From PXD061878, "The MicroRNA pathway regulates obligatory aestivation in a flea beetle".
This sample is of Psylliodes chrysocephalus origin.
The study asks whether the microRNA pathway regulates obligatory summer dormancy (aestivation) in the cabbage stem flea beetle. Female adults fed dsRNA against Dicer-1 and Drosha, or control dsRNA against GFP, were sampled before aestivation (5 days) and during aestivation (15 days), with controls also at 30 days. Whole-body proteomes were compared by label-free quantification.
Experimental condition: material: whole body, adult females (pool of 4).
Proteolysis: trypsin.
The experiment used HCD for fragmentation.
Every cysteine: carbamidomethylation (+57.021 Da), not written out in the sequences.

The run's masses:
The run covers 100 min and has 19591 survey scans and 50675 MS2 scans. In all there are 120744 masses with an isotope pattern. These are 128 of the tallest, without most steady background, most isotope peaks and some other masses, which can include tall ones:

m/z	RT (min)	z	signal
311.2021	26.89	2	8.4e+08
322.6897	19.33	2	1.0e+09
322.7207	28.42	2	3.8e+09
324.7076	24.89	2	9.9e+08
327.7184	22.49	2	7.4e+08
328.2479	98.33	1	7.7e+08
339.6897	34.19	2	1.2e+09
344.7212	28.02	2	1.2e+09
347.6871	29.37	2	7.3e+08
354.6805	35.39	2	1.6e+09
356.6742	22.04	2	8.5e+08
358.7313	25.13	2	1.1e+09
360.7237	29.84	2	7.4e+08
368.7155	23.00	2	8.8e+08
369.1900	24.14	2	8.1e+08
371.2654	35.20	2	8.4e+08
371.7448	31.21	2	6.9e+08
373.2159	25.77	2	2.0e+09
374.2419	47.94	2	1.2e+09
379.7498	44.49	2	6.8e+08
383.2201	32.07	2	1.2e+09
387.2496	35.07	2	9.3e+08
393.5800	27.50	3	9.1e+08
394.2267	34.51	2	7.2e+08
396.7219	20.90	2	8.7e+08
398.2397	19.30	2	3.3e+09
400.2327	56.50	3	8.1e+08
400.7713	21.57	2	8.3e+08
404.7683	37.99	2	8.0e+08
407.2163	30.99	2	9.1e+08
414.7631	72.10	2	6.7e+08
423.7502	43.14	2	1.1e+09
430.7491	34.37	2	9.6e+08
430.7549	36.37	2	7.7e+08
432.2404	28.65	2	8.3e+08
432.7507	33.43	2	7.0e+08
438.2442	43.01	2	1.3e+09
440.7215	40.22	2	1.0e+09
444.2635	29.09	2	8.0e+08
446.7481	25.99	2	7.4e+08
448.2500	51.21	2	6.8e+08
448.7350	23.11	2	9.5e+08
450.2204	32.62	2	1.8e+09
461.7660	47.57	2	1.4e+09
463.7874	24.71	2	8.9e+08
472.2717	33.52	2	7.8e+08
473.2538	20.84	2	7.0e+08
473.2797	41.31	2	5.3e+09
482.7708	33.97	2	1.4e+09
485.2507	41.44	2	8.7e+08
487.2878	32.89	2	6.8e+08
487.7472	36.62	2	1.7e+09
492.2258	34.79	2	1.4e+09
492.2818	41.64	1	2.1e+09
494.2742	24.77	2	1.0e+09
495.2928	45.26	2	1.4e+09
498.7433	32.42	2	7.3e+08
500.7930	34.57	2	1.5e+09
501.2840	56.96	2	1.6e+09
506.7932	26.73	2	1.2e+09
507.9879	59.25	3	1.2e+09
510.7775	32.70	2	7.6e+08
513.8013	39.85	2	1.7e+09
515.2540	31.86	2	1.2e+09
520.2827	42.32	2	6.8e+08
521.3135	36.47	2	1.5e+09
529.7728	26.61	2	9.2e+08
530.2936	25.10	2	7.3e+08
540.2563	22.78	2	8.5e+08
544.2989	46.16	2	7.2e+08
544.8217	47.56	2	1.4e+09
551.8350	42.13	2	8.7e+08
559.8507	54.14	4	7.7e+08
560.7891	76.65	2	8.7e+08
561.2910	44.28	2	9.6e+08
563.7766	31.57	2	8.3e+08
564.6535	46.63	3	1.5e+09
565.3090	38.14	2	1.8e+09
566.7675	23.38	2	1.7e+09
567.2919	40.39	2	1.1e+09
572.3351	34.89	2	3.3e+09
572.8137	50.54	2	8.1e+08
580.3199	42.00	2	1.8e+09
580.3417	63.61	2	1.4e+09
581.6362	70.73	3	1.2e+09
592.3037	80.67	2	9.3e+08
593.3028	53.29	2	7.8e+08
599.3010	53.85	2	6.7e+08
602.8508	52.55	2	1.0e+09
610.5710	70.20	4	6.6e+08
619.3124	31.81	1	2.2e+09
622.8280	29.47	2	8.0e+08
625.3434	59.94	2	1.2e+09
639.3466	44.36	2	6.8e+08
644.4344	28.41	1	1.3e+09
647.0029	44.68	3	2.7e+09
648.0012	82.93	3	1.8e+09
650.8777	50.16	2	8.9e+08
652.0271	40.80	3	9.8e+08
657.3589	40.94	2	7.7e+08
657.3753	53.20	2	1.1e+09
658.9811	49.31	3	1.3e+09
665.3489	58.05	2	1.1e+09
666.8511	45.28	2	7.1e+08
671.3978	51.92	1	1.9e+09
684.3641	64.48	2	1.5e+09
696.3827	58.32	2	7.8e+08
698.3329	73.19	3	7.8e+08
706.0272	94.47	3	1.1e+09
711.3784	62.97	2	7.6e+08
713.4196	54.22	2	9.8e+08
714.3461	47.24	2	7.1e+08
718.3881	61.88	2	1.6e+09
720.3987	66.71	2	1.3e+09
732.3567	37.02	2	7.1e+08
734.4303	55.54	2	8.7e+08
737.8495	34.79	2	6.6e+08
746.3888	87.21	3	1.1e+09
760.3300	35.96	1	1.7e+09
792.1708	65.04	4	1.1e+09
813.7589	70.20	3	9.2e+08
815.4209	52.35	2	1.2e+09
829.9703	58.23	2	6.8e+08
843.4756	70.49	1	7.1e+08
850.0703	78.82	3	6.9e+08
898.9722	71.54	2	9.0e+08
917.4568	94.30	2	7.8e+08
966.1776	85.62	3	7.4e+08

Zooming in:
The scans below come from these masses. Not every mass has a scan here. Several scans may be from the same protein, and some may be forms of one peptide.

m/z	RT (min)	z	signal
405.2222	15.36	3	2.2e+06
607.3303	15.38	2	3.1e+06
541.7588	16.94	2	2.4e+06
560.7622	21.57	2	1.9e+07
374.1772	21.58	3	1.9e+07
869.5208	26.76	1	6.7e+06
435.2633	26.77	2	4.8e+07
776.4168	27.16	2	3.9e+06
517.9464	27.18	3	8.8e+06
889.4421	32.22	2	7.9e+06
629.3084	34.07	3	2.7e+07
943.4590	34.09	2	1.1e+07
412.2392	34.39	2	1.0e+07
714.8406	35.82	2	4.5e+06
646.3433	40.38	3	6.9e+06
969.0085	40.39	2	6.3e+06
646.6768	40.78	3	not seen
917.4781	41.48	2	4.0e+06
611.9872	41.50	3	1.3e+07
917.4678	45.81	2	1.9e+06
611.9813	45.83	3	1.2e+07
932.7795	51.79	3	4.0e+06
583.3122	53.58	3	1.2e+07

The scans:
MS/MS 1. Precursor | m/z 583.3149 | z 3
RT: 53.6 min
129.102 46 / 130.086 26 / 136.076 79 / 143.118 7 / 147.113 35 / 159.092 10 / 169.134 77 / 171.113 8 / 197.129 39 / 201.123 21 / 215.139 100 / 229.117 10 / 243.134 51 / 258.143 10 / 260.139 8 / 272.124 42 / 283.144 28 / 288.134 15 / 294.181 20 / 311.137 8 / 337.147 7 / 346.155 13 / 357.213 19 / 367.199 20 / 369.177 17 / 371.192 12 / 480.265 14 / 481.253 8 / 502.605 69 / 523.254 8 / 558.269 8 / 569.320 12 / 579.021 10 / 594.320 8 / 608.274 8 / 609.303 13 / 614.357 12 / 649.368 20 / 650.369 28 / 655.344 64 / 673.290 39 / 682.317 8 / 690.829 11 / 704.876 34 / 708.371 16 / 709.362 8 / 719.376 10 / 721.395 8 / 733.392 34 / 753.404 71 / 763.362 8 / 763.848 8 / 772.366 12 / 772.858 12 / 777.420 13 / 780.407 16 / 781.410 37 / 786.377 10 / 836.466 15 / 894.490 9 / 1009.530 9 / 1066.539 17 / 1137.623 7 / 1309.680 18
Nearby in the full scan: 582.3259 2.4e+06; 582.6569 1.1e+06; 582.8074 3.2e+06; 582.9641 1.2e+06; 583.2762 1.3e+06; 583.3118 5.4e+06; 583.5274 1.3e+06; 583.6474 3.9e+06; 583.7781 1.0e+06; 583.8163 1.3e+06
Peptide candidates:
1. LEPVGDSTLKVEWFK (99%)
Fragment annotation: 129.102 -> y_1-H2O, 130.086 -> y_1-NH3, 147.113 -> y_1, 159.092 -> imm W, 215.139 -> a_2, 243.134 -> b_2, 272.124 -> internal VGD, 294.181 -> y_2, 357.213 -> internal KVE, 369.177 -> internal PVGD, 480.265 -> y_3, 502.605 -> y_13+++, 569.320 -> y_9++, 609.303 -> y_4, 655.344 -> y_11++, 704.876 -> y_12++, 708.371 -> y_5, 753.404 -> y_13++, 836.466 -> y_6, 1137.623 -> y_9, 1309.680 -> y_11

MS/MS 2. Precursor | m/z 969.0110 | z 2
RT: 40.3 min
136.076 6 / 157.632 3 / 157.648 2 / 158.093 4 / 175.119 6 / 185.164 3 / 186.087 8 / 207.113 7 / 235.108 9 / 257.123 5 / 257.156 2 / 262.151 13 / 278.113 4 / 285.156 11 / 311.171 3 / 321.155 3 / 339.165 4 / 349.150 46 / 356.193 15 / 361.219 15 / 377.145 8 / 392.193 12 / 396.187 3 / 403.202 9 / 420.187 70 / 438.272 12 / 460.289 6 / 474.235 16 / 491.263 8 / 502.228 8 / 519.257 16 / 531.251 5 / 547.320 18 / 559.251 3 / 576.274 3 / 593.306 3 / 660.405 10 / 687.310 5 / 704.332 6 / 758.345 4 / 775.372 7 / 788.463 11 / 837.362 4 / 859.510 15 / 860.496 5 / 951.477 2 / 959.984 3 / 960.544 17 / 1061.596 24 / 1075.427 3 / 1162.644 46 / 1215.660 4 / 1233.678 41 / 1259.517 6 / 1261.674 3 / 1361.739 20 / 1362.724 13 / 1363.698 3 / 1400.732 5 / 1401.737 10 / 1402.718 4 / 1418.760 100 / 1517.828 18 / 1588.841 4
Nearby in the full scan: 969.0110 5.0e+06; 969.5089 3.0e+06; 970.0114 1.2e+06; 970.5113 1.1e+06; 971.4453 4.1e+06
Peptide candidates:
1. AYNAVGQATTTAQLSVVSR (99%)
Fragment annotation: 136.076 -> imm Y, 158.093 -> y_1-NH3, 175.119 -> y_1, 186.087 -> internal NA, 207.113 -> a_2, 235.108 -> b_2, 257.123 -> internal GQA, 262.151 -> y_2, 278.113 -> internal YN, 285.156 -> internal NAV, 321.155 -> a_3, 349.150 -> b_3, 356.193 -> internal AVGQ, 361.219 -> y_3, 392.193 -> a_4, 420.187 -> b_4, 460.289 -> y_4, 491.263 -> a_5, 502.228 -> b_5-NH3, 519.257 -> b_5, 547.320 -> y_5, 559.251 -> b_6-NH3, 576.274 -> b_6, 660.405 -> y_6, 687.310 -> b_7-NH3, 704.332 -> b_7, 758.345 -> b_8-NH3, 775.372 -> b_8, 788.463 -> y_7, 960.544 -> y_9, 1061.596 -> y_10, 1162.644 -> y_11, 1215.660 -> y_12-H2O, 1233.678 -> y_12, 1361.739 -> y_13, 1401.737 -> y_14-NH3, 1418.760 -> y_14, 1517.828 -> y_15

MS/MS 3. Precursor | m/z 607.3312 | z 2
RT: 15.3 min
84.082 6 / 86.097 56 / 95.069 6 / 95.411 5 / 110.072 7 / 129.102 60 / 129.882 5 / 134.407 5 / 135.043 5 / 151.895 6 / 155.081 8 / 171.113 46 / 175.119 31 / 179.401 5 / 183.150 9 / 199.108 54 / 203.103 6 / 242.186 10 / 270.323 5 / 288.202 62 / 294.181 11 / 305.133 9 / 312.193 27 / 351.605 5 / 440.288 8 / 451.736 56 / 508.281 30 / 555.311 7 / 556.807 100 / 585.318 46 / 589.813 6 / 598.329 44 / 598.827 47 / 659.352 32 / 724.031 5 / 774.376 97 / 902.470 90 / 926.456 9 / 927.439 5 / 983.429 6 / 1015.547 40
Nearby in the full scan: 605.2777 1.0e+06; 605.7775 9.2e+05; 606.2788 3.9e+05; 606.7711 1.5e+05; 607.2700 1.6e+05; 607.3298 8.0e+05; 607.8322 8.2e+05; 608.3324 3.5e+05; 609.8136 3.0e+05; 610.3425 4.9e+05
Peptide candidates:
1. TPIKDQNEIR (99%)
Fragment annotation: 84.082 -> imm K-NH3, 86.097 -> imm L/I, 171.113 -> a_2, 175.119 -> y_1, 199.108 -> b_2, 242.186 -> internal IK, 288.202 -> y_2, 294.181 -> b_3-H2O, 312.193 -> b_3, 440.288 -> b_4, 451.736 -> y_7++, 508.281 -> y_8++, 555.311 -> b_5, 556.807 -> y_9++, 598.329 -> prec-H2O++, 598.827 -> prec-H2O++ M+1, 659.352 -> y_5, 774.376 -> y_6, 902.470 -> y_7, 926.456 -> b_8, 1015.547 -> y_8

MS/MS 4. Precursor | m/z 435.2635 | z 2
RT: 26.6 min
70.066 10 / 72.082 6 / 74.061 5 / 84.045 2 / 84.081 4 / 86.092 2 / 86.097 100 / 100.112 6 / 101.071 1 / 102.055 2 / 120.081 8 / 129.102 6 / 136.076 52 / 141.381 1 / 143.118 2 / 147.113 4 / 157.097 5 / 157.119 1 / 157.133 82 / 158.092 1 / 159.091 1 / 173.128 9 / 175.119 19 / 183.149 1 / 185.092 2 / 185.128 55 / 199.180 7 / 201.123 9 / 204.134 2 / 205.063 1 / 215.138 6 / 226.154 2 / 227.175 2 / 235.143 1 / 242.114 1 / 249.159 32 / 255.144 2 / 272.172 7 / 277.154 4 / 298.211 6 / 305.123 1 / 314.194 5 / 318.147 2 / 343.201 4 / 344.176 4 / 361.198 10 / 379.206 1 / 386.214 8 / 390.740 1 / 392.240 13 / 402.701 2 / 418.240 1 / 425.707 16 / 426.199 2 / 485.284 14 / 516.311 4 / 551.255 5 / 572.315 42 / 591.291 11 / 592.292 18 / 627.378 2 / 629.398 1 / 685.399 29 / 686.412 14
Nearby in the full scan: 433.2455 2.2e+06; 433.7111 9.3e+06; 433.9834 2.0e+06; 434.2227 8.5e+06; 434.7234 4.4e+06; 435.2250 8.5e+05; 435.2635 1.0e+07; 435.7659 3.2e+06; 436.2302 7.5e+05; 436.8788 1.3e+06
Peptide candidates:
1. ALLSVNPR (99%)
Fragment annotation: 70.066 -> imm P, 72.082 -> imm V, 86.097 -> imm L/I, 157.133 -> a_2, 158.092 -> y_1-NH3, 173.128 -> internal LS-CO, 175.119 -> y_1, 185.128 -> b_2, 199.180 -> internal LL-CO, 201.123 -> internal LS, 227.175 -> internal LL, 255.144 -> y_2-NH3, 272.172 -> y_2, 298.211 -> b_3, 343.201 -> y_6++, 386.214 -> y_3, 390.740 -> y_7-H2O++, 485.284 -> y_4, 572.315 -> y_5, 685.399 -> y_6

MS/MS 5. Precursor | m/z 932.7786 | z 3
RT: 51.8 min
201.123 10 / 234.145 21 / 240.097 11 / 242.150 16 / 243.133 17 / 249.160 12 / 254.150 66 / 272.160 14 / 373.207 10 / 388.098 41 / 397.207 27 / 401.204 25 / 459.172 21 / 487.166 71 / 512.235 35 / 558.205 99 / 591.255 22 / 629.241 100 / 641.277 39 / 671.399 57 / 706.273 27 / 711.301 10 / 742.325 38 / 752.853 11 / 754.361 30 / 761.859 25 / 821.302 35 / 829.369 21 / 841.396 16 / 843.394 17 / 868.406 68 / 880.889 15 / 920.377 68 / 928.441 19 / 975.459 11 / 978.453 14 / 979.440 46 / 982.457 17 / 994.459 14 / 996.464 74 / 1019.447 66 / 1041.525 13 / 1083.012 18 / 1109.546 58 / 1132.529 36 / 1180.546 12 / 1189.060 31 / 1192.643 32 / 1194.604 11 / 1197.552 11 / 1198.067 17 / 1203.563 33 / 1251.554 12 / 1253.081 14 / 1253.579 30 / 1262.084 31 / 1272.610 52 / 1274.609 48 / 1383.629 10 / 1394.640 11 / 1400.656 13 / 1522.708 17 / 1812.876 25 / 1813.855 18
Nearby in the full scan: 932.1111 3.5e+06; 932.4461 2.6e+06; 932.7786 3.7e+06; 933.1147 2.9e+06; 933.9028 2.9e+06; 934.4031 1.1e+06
Peptide candidates:
1. ASIEQTSQHPDSLQYIQNLEDYSK as its M+2 isotope (99%)
Fragment annotation: 201.123 -> internal SI, 234.145 -> y_2, 242.150 -> internal LQ, 243.133 -> internal IE, 254.150 -> b_3-H2O, 272.160 -> b_3, 373.207 -> a_4, 397.207 -> y_3, 401.204 -> b_4, 512.235 -> y_4, 641.277 -> y_5, 752.853 -> b_14-H2O++, 754.361 -> y_6, 761.859 -> b_14++, 843.394 -> b_15++, 868.406 -> y_7, 975.459 -> y_16++, 978.453 -> y_8-H2O, 979.440 -> y_8-NH3, 982.457 -> b_9, 996.464 -> y_8, 1083.012 -> y_18++, 1109.546 -> y_9, 1189.060 -> y_20-NH3++, 1197.552 -> y_20++, 1253.081 -> y_21-H2O++, 1253.579 -> y_21-NH3++, 1262.084 -> y_21++, 1272.610 -> y_10, 1383.629 -> y_11-NH3, 1394.640 -> b_13, 1400.656 -> y_11, 1522.708 -> b_14, 1812.876 -> y_15

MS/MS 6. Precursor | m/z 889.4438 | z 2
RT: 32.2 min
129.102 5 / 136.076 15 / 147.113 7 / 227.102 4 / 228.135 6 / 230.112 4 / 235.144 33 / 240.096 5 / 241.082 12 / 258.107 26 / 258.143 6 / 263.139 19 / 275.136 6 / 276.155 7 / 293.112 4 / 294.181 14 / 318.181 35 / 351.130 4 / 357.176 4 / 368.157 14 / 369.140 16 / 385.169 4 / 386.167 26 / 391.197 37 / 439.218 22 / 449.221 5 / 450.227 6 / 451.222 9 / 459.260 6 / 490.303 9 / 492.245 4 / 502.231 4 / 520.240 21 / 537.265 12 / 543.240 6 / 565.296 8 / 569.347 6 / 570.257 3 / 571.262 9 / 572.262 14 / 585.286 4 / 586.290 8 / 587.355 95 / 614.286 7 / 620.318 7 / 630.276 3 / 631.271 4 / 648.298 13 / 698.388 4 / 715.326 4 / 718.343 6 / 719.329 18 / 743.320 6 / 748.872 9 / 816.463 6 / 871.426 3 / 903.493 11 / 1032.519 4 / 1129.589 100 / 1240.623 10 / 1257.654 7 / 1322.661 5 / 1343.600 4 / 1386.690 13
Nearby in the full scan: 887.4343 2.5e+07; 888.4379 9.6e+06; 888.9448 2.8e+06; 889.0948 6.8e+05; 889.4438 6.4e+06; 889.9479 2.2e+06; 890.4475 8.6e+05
Peptide candidates:
1. YVQEQPESTQPPVFK as its M+1 isotope (99%)
Fragment annotation: 129.102 -> y_1-H2O, 136.076 -> imm Y, 147.113 -> y_1, 227.102 -> internal PE, 228.135 -> internal VQ, 230.112 -> internal TQ, 235.144 -> a_2, 240.096 -> internal QE-H2O, 258.107 -> internal QE, 263.139 -> b_2, 294.181 -> y_2, 357.176 -> internal VQE, 368.157 -> internal QEQ-H2O, 386.167 -> internal QEQ, 391.197 -> b_3, 490.303 -> y_4, 492.245 -> a_4, 502.231 -> b_4-H2O, 520.240 -> b_4, 543.240 -> internal PESTQ, 565.296 -> y_10++, 587.355 -> y_5, 620.318 -> y_11-H2O++, 631.271 -> b_5-NH3, 648.298 -> b_5, 698.388 -> y_6-NH3, 748.872 -> y_13-H2O++, 816.463 -> y_7, 903.493 -> y_8, 1129.589 -> y_10, 1240.623 -> y_11-NH3, 1257.654 -> y_11, 1386.690 -> y_12

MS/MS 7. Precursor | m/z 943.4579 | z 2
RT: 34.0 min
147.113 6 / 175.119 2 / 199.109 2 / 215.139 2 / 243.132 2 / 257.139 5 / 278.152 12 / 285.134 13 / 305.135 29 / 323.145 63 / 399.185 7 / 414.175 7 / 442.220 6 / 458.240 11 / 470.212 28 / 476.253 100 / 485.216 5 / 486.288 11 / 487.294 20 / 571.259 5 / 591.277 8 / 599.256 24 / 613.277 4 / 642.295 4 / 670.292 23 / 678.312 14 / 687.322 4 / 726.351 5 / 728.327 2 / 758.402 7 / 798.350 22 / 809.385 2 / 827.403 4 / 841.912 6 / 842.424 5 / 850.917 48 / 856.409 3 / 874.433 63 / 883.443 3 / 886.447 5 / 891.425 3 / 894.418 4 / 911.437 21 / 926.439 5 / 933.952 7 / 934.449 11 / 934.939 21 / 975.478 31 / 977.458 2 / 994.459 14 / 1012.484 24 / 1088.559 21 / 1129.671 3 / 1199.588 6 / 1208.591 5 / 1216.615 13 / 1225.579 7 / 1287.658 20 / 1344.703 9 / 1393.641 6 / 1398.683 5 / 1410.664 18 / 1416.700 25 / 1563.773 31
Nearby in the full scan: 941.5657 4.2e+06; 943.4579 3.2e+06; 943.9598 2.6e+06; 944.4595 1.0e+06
Peptide candidates:
1. NAHFEAQLTPVSDPTMK (99%)
Fragment annotation: 147.113 -> y_1, 199.109 -> internal TP, 215.139 -> internal LT, 257.139 -> internal HF-CO, 278.152 -> y_2, 285.134 -> internal HF, 305.135 -> b_3-H2O, 323.145 -> b_3, 399.185 -> internal PVSD, 414.175 -> internal HFE, 442.220 -> a_4, 458.240 -> y_4-H2O, 470.212 -> b_4, 476.253 -> y_4, 485.216 -> internal AHFE, 571.259 -> a_5, 591.277 -> y_5, 599.256 -> b_5, 642.295 -> a_6, 670.292 -> b_6, 678.312 -> y_6, 798.350 -> b_7, 841.912 -> y_15-H2O++, 850.917 -> y_15++, 874.433 -> y_8, 883.443 -> a_8, 886.447 -> y_16++, 894.418 -> b_8-NH3, 911.437 -> b_8, 934.449 -> prec-H2O++, 934.939 -> prec-NH3++, 975.478 -> y_9, 994.459 -> b_9-H2O, 1012.484 -> b_9, 1088.559 -> y_10, 1199.588 -> y_11-NH3, 1208.591 -> b_11, 1216.615 -> y_11, 1287.658 -> y_12, 1393.641 -> b_13-NH3, 1398.683 -> y_13-H2O, 1410.664 -> b_13, 1416.700 -> y_13, 1563.773 -> y_14

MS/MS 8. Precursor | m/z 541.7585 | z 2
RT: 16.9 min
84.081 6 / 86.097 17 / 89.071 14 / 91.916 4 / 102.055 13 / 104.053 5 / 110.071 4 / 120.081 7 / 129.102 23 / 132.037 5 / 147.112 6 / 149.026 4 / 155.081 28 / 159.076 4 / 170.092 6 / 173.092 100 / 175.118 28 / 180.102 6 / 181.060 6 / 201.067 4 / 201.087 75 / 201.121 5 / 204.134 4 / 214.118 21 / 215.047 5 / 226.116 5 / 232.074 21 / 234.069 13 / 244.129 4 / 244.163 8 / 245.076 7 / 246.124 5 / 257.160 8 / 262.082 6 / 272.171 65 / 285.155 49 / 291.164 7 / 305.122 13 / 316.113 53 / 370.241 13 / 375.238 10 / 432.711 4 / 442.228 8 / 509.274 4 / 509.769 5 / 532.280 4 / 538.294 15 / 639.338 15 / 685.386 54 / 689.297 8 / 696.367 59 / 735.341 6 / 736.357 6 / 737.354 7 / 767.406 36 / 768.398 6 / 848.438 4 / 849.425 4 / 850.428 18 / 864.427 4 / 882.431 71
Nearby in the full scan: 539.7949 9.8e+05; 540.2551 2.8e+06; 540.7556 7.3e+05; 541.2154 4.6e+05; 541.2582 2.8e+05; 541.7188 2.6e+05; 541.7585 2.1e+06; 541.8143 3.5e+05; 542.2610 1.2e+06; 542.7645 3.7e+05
Peptide candidates:
1. AEDAGTYTVR (99%)
Fragment annotation: 102.055 -> imm E, 159.076 -> internal GT, 173.092 -> a_2, 175.118 -> y_1, 201.087 -> b_2, 201.121 -> internal TV, 245.076 -> internal ED, 257.160 -> y_2-NH3, 316.113 -> b_3, 375.238 -> y_3, 432.711 -> y_8-H2O++, 538.294 -> y_4, 639.338 -> y_5, 696.367 -> y_6, 767.406 -> y_7, 864.427 -> y_8-H2O, 882.431 -> y_8

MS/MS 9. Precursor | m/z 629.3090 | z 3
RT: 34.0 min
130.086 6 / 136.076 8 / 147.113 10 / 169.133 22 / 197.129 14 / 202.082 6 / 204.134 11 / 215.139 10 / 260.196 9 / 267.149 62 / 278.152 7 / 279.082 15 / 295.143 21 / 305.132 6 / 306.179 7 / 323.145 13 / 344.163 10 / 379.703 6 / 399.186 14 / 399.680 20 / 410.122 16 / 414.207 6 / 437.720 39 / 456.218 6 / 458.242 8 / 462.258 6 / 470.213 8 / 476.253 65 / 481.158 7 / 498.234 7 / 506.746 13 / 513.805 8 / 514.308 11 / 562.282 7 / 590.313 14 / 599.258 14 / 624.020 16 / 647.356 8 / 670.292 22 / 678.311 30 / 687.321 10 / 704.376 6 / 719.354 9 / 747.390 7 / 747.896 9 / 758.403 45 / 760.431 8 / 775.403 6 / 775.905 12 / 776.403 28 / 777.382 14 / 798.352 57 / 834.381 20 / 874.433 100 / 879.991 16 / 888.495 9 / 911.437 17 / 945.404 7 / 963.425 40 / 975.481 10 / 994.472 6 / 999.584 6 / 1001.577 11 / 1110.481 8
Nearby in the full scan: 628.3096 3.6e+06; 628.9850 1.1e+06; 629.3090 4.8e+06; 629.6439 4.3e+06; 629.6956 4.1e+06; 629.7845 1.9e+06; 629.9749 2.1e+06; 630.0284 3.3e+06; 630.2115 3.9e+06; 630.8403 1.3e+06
Same neutral mass as scan 7, in a different charge state and at about the same time. Shared peaks include that scan's b_7, b_8, y_1, y_2, y_4, y_6, y_8 and y_9.
Peptide candidates:
1. NAHFEAQLTPVSDPTMK (99%)
Fragment annotation: 130.086 -> y_1-NH3, 147.113 -> y_1, 169.133 -> internal PV-CO, 197.129 -> internal PV, 215.139 -> internal LT, 278.152 -> y_2, 305.132 -> b_3-H2O, 323.145 -> b_3, 399.186 -> internal PVSD, 399.680 -> b_7++, 437.720 -> y_8++, 456.218 -> b_8++, 458.242 -> y_4-H2O, 470.213 -> b_4, 476.253 -> y_4, 498.234 -> b_9-NH3++, 506.746 -> b_9++, 599.258 -> b_5, 670.292 -> b_6, 678.311 -> y_6, 777.382 -> y_7, 798.352 -> b_7, 874.433 -> y_8, 911.437 -> b_8, 975.481 -> y_9, 994.472 -> b_9-H2O

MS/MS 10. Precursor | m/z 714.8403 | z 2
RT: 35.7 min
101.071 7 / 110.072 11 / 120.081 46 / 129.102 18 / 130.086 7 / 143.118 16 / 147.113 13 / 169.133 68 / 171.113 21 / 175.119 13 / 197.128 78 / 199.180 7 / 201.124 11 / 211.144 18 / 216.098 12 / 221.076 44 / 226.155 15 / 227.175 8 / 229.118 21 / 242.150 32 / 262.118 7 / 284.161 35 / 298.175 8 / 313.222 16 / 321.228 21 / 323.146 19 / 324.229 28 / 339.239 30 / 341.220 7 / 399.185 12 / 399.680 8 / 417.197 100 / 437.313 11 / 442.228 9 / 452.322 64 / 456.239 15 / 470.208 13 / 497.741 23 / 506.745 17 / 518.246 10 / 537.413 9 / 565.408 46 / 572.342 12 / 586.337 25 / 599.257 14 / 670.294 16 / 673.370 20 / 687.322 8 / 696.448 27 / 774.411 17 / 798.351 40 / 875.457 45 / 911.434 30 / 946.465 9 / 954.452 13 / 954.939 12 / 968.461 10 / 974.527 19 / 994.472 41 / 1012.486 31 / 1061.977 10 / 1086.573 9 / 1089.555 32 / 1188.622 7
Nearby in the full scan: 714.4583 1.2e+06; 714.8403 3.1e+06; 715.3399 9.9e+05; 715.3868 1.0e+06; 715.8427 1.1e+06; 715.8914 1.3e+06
Relative to scan 7, the neutral mass is about 457.24 Da lighter. Shared peaks include that scan's b_3, b_5, b_6, b_7, b_8 and b_9. Moved by the same mass: scan 7's y_6 to 221.076 (y_2 here), y_8 to 417.197 (y_4 here), y_9 to 518.246 (y_5 here).
Peptide candidates:
1. NAHFEAQLTPVSD (99%)
Fragment annotation: 101.071 -> imm Q, 110.072 -> imm H, 120.081 -> imm F, 221.076 -> y_2, 284.161 -> internal PVS, 298.175 -> internal TPV, 323.146 -> b_3, 399.185 -> y_4-H2O, 399.680 -> b_7++, 417.197 -> y_4, 442.228 -> internal EAQL, 497.741 -> b_9-H2O++, 506.745 -> b_9++, 518.246 -> y_5, 599.257 -> b_5, 670.294 -> b_6, 798.351 -> b_7, 911.434 -> b_8, 994.472 -> b_9-H2O, 1012.486 -> b_9

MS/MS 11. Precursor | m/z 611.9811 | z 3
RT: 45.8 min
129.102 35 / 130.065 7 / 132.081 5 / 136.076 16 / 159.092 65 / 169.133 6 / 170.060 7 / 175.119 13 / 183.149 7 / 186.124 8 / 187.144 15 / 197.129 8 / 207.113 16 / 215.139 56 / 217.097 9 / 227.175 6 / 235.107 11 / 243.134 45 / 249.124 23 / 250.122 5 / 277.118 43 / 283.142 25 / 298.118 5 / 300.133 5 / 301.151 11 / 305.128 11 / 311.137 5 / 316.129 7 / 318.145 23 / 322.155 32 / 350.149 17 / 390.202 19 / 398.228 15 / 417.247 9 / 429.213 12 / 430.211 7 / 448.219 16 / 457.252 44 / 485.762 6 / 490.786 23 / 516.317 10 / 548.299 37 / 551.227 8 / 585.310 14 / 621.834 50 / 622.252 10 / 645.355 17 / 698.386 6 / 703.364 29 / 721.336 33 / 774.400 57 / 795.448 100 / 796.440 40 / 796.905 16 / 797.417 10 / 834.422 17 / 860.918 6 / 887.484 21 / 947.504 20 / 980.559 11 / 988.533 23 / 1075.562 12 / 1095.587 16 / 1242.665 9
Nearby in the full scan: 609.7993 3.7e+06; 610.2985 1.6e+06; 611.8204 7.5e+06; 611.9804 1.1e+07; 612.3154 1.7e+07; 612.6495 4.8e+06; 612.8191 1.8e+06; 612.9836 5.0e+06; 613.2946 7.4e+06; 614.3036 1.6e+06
Peptide candidates:
1. IEWYFN[+0.9840]GKPIQPANR (99%)
Fragment annotation: 136.076 -> imm Y, 159.092 -> imm W, 175.119 -> y_1, 186.124 -> internal GK, 215.139 -> a_2, 243.134 -> b_2, 283.142 -> internal PAN, 298.118 -> internal EW-H2O, 301.151 -> internal N[+0.9840]GK, 311.137 -> internal YF, 316.129 -> internal EW, 322.155 -> internal WY-CO, 350.149 -> internal WY, 398.228 -> y_7++, 429.213 -> b_3, 448.219 -> internal FN[+0.9840]GK, 457.252 -> y_4, 490.786 -> y_9++, 548.299 -> y_10++, 585.310 -> y_5, 621.834 -> y_11++, 703.364 -> y_12++, 721.336 -> b_5-H2O, 795.448 -> y_7, 860.918 -> y_14++, 980.559 -> y_9, 1095.587 -> y_10, 1242.665 -> y_11

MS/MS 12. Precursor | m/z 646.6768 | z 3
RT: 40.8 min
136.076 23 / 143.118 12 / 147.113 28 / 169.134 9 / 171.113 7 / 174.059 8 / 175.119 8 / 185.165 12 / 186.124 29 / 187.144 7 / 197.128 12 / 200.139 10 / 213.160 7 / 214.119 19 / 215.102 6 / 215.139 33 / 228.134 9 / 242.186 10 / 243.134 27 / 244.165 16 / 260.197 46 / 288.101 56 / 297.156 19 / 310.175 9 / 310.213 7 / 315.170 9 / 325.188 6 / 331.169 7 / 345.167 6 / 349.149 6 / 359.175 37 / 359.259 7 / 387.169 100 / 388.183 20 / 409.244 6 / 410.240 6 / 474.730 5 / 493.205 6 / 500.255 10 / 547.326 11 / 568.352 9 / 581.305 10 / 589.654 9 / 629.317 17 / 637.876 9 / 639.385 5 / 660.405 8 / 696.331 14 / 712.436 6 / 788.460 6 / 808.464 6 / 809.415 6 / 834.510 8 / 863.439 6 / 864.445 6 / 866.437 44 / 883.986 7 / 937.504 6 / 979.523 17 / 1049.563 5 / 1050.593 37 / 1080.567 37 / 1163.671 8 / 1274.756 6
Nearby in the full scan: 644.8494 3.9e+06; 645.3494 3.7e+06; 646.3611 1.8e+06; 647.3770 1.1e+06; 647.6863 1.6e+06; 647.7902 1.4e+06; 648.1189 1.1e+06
Peptide candidates:
1. AYNAVGQATTTAQLSVVSR as its M+1 isotope (60%)
2. something unlisted (40%)
Fragment annotation: 136.076 -> imm Y, 175.119 -> y_1, 349.149 -> b_3, 547.326 -> y_5, 660.405 -> y_6, 788.460 -> y_7

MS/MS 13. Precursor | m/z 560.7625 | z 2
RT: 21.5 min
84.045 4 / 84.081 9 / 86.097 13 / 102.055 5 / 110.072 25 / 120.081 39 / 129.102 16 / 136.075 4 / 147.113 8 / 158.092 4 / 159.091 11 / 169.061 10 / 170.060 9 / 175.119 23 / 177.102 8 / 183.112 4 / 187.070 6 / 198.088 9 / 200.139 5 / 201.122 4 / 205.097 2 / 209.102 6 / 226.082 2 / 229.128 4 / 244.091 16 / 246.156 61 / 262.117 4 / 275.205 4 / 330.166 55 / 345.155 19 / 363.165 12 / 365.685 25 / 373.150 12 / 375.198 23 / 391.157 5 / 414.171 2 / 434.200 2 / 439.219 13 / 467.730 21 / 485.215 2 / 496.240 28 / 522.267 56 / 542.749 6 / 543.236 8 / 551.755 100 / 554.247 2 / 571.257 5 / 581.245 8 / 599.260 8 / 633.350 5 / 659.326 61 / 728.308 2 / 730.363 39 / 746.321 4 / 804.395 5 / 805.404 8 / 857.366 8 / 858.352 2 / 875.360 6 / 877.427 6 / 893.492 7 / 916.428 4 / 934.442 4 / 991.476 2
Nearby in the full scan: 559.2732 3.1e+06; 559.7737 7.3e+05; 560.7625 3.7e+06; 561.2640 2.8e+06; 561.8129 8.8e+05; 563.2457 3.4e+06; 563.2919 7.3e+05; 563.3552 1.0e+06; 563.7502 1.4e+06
Peptide candidates:
1. EGGFAHFEAR (99%)
Fragment annotation: 84.045 -> imm E-H2O, 102.055 -> a_1, 110.072 -> imm H, 120.081 -> imm F, 158.092 -> y_1-NH3, 169.061 -> b_2-H2O, 175.119 -> y_1, 177.102 -> internal GF-CO, 187.070 -> b_2, 205.097 -> internal GF, 209.102 -> internal AH, 226.082 -> b_3-H2O, 229.128 -> y_2-NH3, 244.091 -> b_3, 246.156 -> y_2, 262.117 -> internal GGF, 330.166 -> y_5++, 363.165 -> a_4, 365.685 -> y_6++, 373.150 -> b_4-H2O, 375.198 -> y_3, 391.157 -> b_4, 439.219 -> y_7++, 467.730 -> y_8++, 485.215 -> internal AHFE, 496.240 -> y_9++, 522.267 -> y_4, 551.755 -> prec-H2O++, 581.245 -> b_6-H2O, 599.260 -> b_6, 659.326 -> y_5, 728.308 -> b_7-H2O, 730.363 -> y_6, 746.321 -> b_7, 857.366 -> b_8-H2O, 875.360 -> b_8, 877.427 -> y_7, 934.442 -> y_8, 991.476 -> y_9

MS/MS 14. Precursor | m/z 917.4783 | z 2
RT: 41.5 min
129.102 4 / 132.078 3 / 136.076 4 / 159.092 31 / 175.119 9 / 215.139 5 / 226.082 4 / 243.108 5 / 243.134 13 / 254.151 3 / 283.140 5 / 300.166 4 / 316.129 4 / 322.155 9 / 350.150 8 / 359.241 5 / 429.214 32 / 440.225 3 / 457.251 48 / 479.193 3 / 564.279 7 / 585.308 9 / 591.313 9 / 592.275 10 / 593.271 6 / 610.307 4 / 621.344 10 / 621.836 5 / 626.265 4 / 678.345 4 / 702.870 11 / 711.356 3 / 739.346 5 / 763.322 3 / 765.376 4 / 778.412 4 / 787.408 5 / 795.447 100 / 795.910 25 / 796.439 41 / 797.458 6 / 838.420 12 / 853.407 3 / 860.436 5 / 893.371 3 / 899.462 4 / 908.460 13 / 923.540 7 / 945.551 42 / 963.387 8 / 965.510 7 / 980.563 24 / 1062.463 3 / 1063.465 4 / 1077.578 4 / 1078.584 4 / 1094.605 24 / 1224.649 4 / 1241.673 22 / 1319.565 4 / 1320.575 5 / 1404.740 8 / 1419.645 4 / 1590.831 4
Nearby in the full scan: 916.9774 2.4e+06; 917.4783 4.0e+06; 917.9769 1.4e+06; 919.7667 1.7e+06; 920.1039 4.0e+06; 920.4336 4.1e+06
Peptide candidates:
1. IEWYFNGKPIQPANR as its M+1 isotope (99%)
Fragment annotation: 136.076 -> imm Y, 159.092 -> imm W, 175.119 -> y_1, 215.139 -> a_2, 243.134 -> b_2, 283.140 -> internal PAN, 300.166 -> internal NGK, 316.129 -> internal EW, 322.155 -> internal WY-CO, 350.150 -> internal WY, 429.214 -> b_3, 440.225 -> y_4-NH3, 457.251 -> y_4, 479.193 -> internal EWY, 564.279 -> a_4, 585.308 -> y_5, 592.275 -> b_4, 621.344 -> y_11++, 626.265 -> internal EWYF, 702.870 -> y_12++, 739.346 -> b_5, 778.412 -> y_7-NH3, 787.408 -> y_13-NH3++, 795.447 -> y_7, 795.910 -> y_13++, 860.436 -> y_14++, 893.371 -> b_7-NH3, 908.460 -> prec-NH3++, 923.540 -> y_8, 980.563 -> y_9, 1077.578 -> y_10-NH3, 1078.584 -> y_10-NH3 M+1, 1094.605 -> y_10, 1224.649 -> y_11-NH3, 1241.673 -> y_11, 1404.740 -> y_12, 1590.831 -> y_13

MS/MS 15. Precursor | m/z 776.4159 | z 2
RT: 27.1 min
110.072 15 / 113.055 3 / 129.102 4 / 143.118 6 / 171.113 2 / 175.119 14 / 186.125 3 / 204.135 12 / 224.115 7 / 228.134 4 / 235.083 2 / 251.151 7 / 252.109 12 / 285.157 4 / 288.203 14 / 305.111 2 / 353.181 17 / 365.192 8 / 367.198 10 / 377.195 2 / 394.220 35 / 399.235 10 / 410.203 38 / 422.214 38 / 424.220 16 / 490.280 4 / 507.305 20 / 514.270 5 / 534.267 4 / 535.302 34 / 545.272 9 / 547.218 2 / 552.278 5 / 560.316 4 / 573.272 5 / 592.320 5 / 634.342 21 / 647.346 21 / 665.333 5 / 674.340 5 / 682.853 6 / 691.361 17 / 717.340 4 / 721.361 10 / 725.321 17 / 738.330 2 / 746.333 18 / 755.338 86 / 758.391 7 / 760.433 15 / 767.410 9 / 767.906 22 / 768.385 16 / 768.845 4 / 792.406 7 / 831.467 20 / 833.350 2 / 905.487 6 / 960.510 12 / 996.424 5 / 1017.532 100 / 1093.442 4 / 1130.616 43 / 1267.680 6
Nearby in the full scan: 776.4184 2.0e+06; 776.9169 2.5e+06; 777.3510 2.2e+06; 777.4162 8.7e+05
Peptide candidates:
1. AVNHLGEAISSANIR (99%)
Fragment annotation: 110.072 -> imm H, 143.118 -> a_2, 171.113 -> b_2, 175.119 -> y_1, 224.115 -> internal NH-CO, 228.134 -> internal NI, 251.151 -> internal HL, 252.109 -> internal NH, 285.157 -> b_3, 288.203 -> y_2, 365.192 -> internal NHL, 394.220 -> a_4, 422.214 -> b_4, 507.305 -> a_5, 535.302 -> b_5, 560.316 -> y_5, 592.320 -> b_6, 634.342 -> y_12++, 647.346 -> y_6, 682.853 -> y_13-NH3++, 691.361 -> y_13++, 721.361 -> b_7, 760.433 -> y_7, 767.410 -> prec-H2O++, 767.906 -> prec-NH3++, 792.406 -> b_8, 831.467 -> y_8, 905.487 -> b_9, 960.510 -> y_9, 1017.532 -> y_10, 1130.616 -> y_11, 1267.680 -> y_12

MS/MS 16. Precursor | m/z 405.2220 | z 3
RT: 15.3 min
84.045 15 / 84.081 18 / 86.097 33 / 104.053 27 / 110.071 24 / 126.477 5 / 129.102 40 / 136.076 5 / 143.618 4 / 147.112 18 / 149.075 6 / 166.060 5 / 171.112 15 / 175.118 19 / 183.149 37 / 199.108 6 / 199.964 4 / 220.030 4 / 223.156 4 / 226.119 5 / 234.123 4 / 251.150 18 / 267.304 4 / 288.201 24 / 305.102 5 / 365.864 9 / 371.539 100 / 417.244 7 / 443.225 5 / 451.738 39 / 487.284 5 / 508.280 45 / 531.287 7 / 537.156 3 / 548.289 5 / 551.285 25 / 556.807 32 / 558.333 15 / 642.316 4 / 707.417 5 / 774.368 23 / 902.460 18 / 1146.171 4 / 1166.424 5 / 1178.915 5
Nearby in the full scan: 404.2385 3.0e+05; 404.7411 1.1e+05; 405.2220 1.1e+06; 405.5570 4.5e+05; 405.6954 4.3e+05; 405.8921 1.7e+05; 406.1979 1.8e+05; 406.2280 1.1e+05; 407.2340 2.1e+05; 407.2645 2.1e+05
Same neutral mass as scan 3, in a different charge state and at about the same time. The peaks in common include scan 3's b_2, y_1, y_2, y_6, y_7, y_7++, y_8++ and y_9++.
Peptide candidates:
1. TPIKDQNEIR (99%)
Fragment annotation: 84.045 -> imm E-H2O, 84.081 -> imm K-NH3, 86.097 -> imm L/I, 171.112 -> a_2, 175.118 -> y_1, 199.108 -> b_2, 288.201 -> y_2, 371.539 -> y_9+++, 417.244 -> y_3, 443.225 -> y_7-NH3++, 451.738 -> y_7++, 508.280 -> y_8++, 531.287 -> y_4, 548.289 -> y_9-NH3++, 556.807 -> y_9++, 642.316 -> y_5-NH3, 774.368 -> y_6, 902.460 -> y_7

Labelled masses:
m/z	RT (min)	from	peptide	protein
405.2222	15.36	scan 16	TPIKDQNEIR	Titin (A0A9P0D1M7)
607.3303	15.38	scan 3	TPIKDQNEIR	Titin (A0A9P0D1M7)
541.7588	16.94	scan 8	AEDAGTYTVR	Titin (A0A9P0D1M7)
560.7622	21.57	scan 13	EGGFAHFEAR	Titin (A0A9P0D1M7)
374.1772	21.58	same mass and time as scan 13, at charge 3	EGGFAHFEAR	Titin (A0A9P0D1M7)
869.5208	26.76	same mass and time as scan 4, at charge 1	ALLSVNPR	Titin (A0A9P0D1M7)
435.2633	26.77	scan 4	ALLSVNPR	Titin (A0A9P0D1M7)
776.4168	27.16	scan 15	AVNHLGEAISSANIR	Titin (A0A9P0D1M7)
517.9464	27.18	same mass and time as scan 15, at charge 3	AVNHLGEAISSANIR	Titin (A0A9P0D1M7)
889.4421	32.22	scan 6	YVQEQPESTQPPVFK as its M+1 isotope	Titin (A0A9P0D1M7)
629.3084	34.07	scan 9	NAHFEAQLTPVSDPTMK	Titin (A0A9P0D1M7)
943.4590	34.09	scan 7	NAHFEAQLTPVSDPTMK	Titin (A0A9P0D1M7)
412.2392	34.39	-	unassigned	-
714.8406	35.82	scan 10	NAHFEAQLTPVSD	Titin (A0A9P0D1M7)
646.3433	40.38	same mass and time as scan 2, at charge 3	AYNAVGQATTTAQLSVVSR	Titin (A0A9P0D1M7)
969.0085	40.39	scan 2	AYNAVGQATTTAQLSVVSR	Titin (A0A9P0D1M7)
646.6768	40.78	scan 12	AYNAVGQATTTAQLSVVSR as its M+1 isotope (uncertain)	Titin (A0A9P0D1M7), if the peptide is right
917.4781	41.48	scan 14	IEWYFNGKPIQPANR as its M+1 isotope	Titin (A0A9P0D1M7)
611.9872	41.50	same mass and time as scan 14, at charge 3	IEWYFNGKPIQPANR as its M+1 isotope	Titin (A0A9P0D1M7)
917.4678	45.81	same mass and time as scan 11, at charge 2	IEWYFN[+0.9840]GKPIQPANR	Titin (A0A9P0D1M7)
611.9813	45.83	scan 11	IEWYFN[+0.9840]GKPIQPANR	Titin (A0A9P0D1M7)
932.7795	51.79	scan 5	ASIEQTSQHPDSLQYIQNLEDYSK as its M+2 isotope	Titin (A0A9P0D1M7)
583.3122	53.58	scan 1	LEPVGDSTLKVEWFK	Titin (A0A9P0D1M7)

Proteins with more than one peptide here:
- Scans 1, 2, 3, 4, 5, 6, 7, 8, 9, 10, 11, 13, 14, 15 and 16: 12 peptides of Titin (PSYICH_LOCUS13344, A0A9P0D1M7). These scans cover residues 684-715, 747-763, 797-821, 858-907, 946-964 and 1037-1051 of its 4818 residues. Scan 12 may belong here too.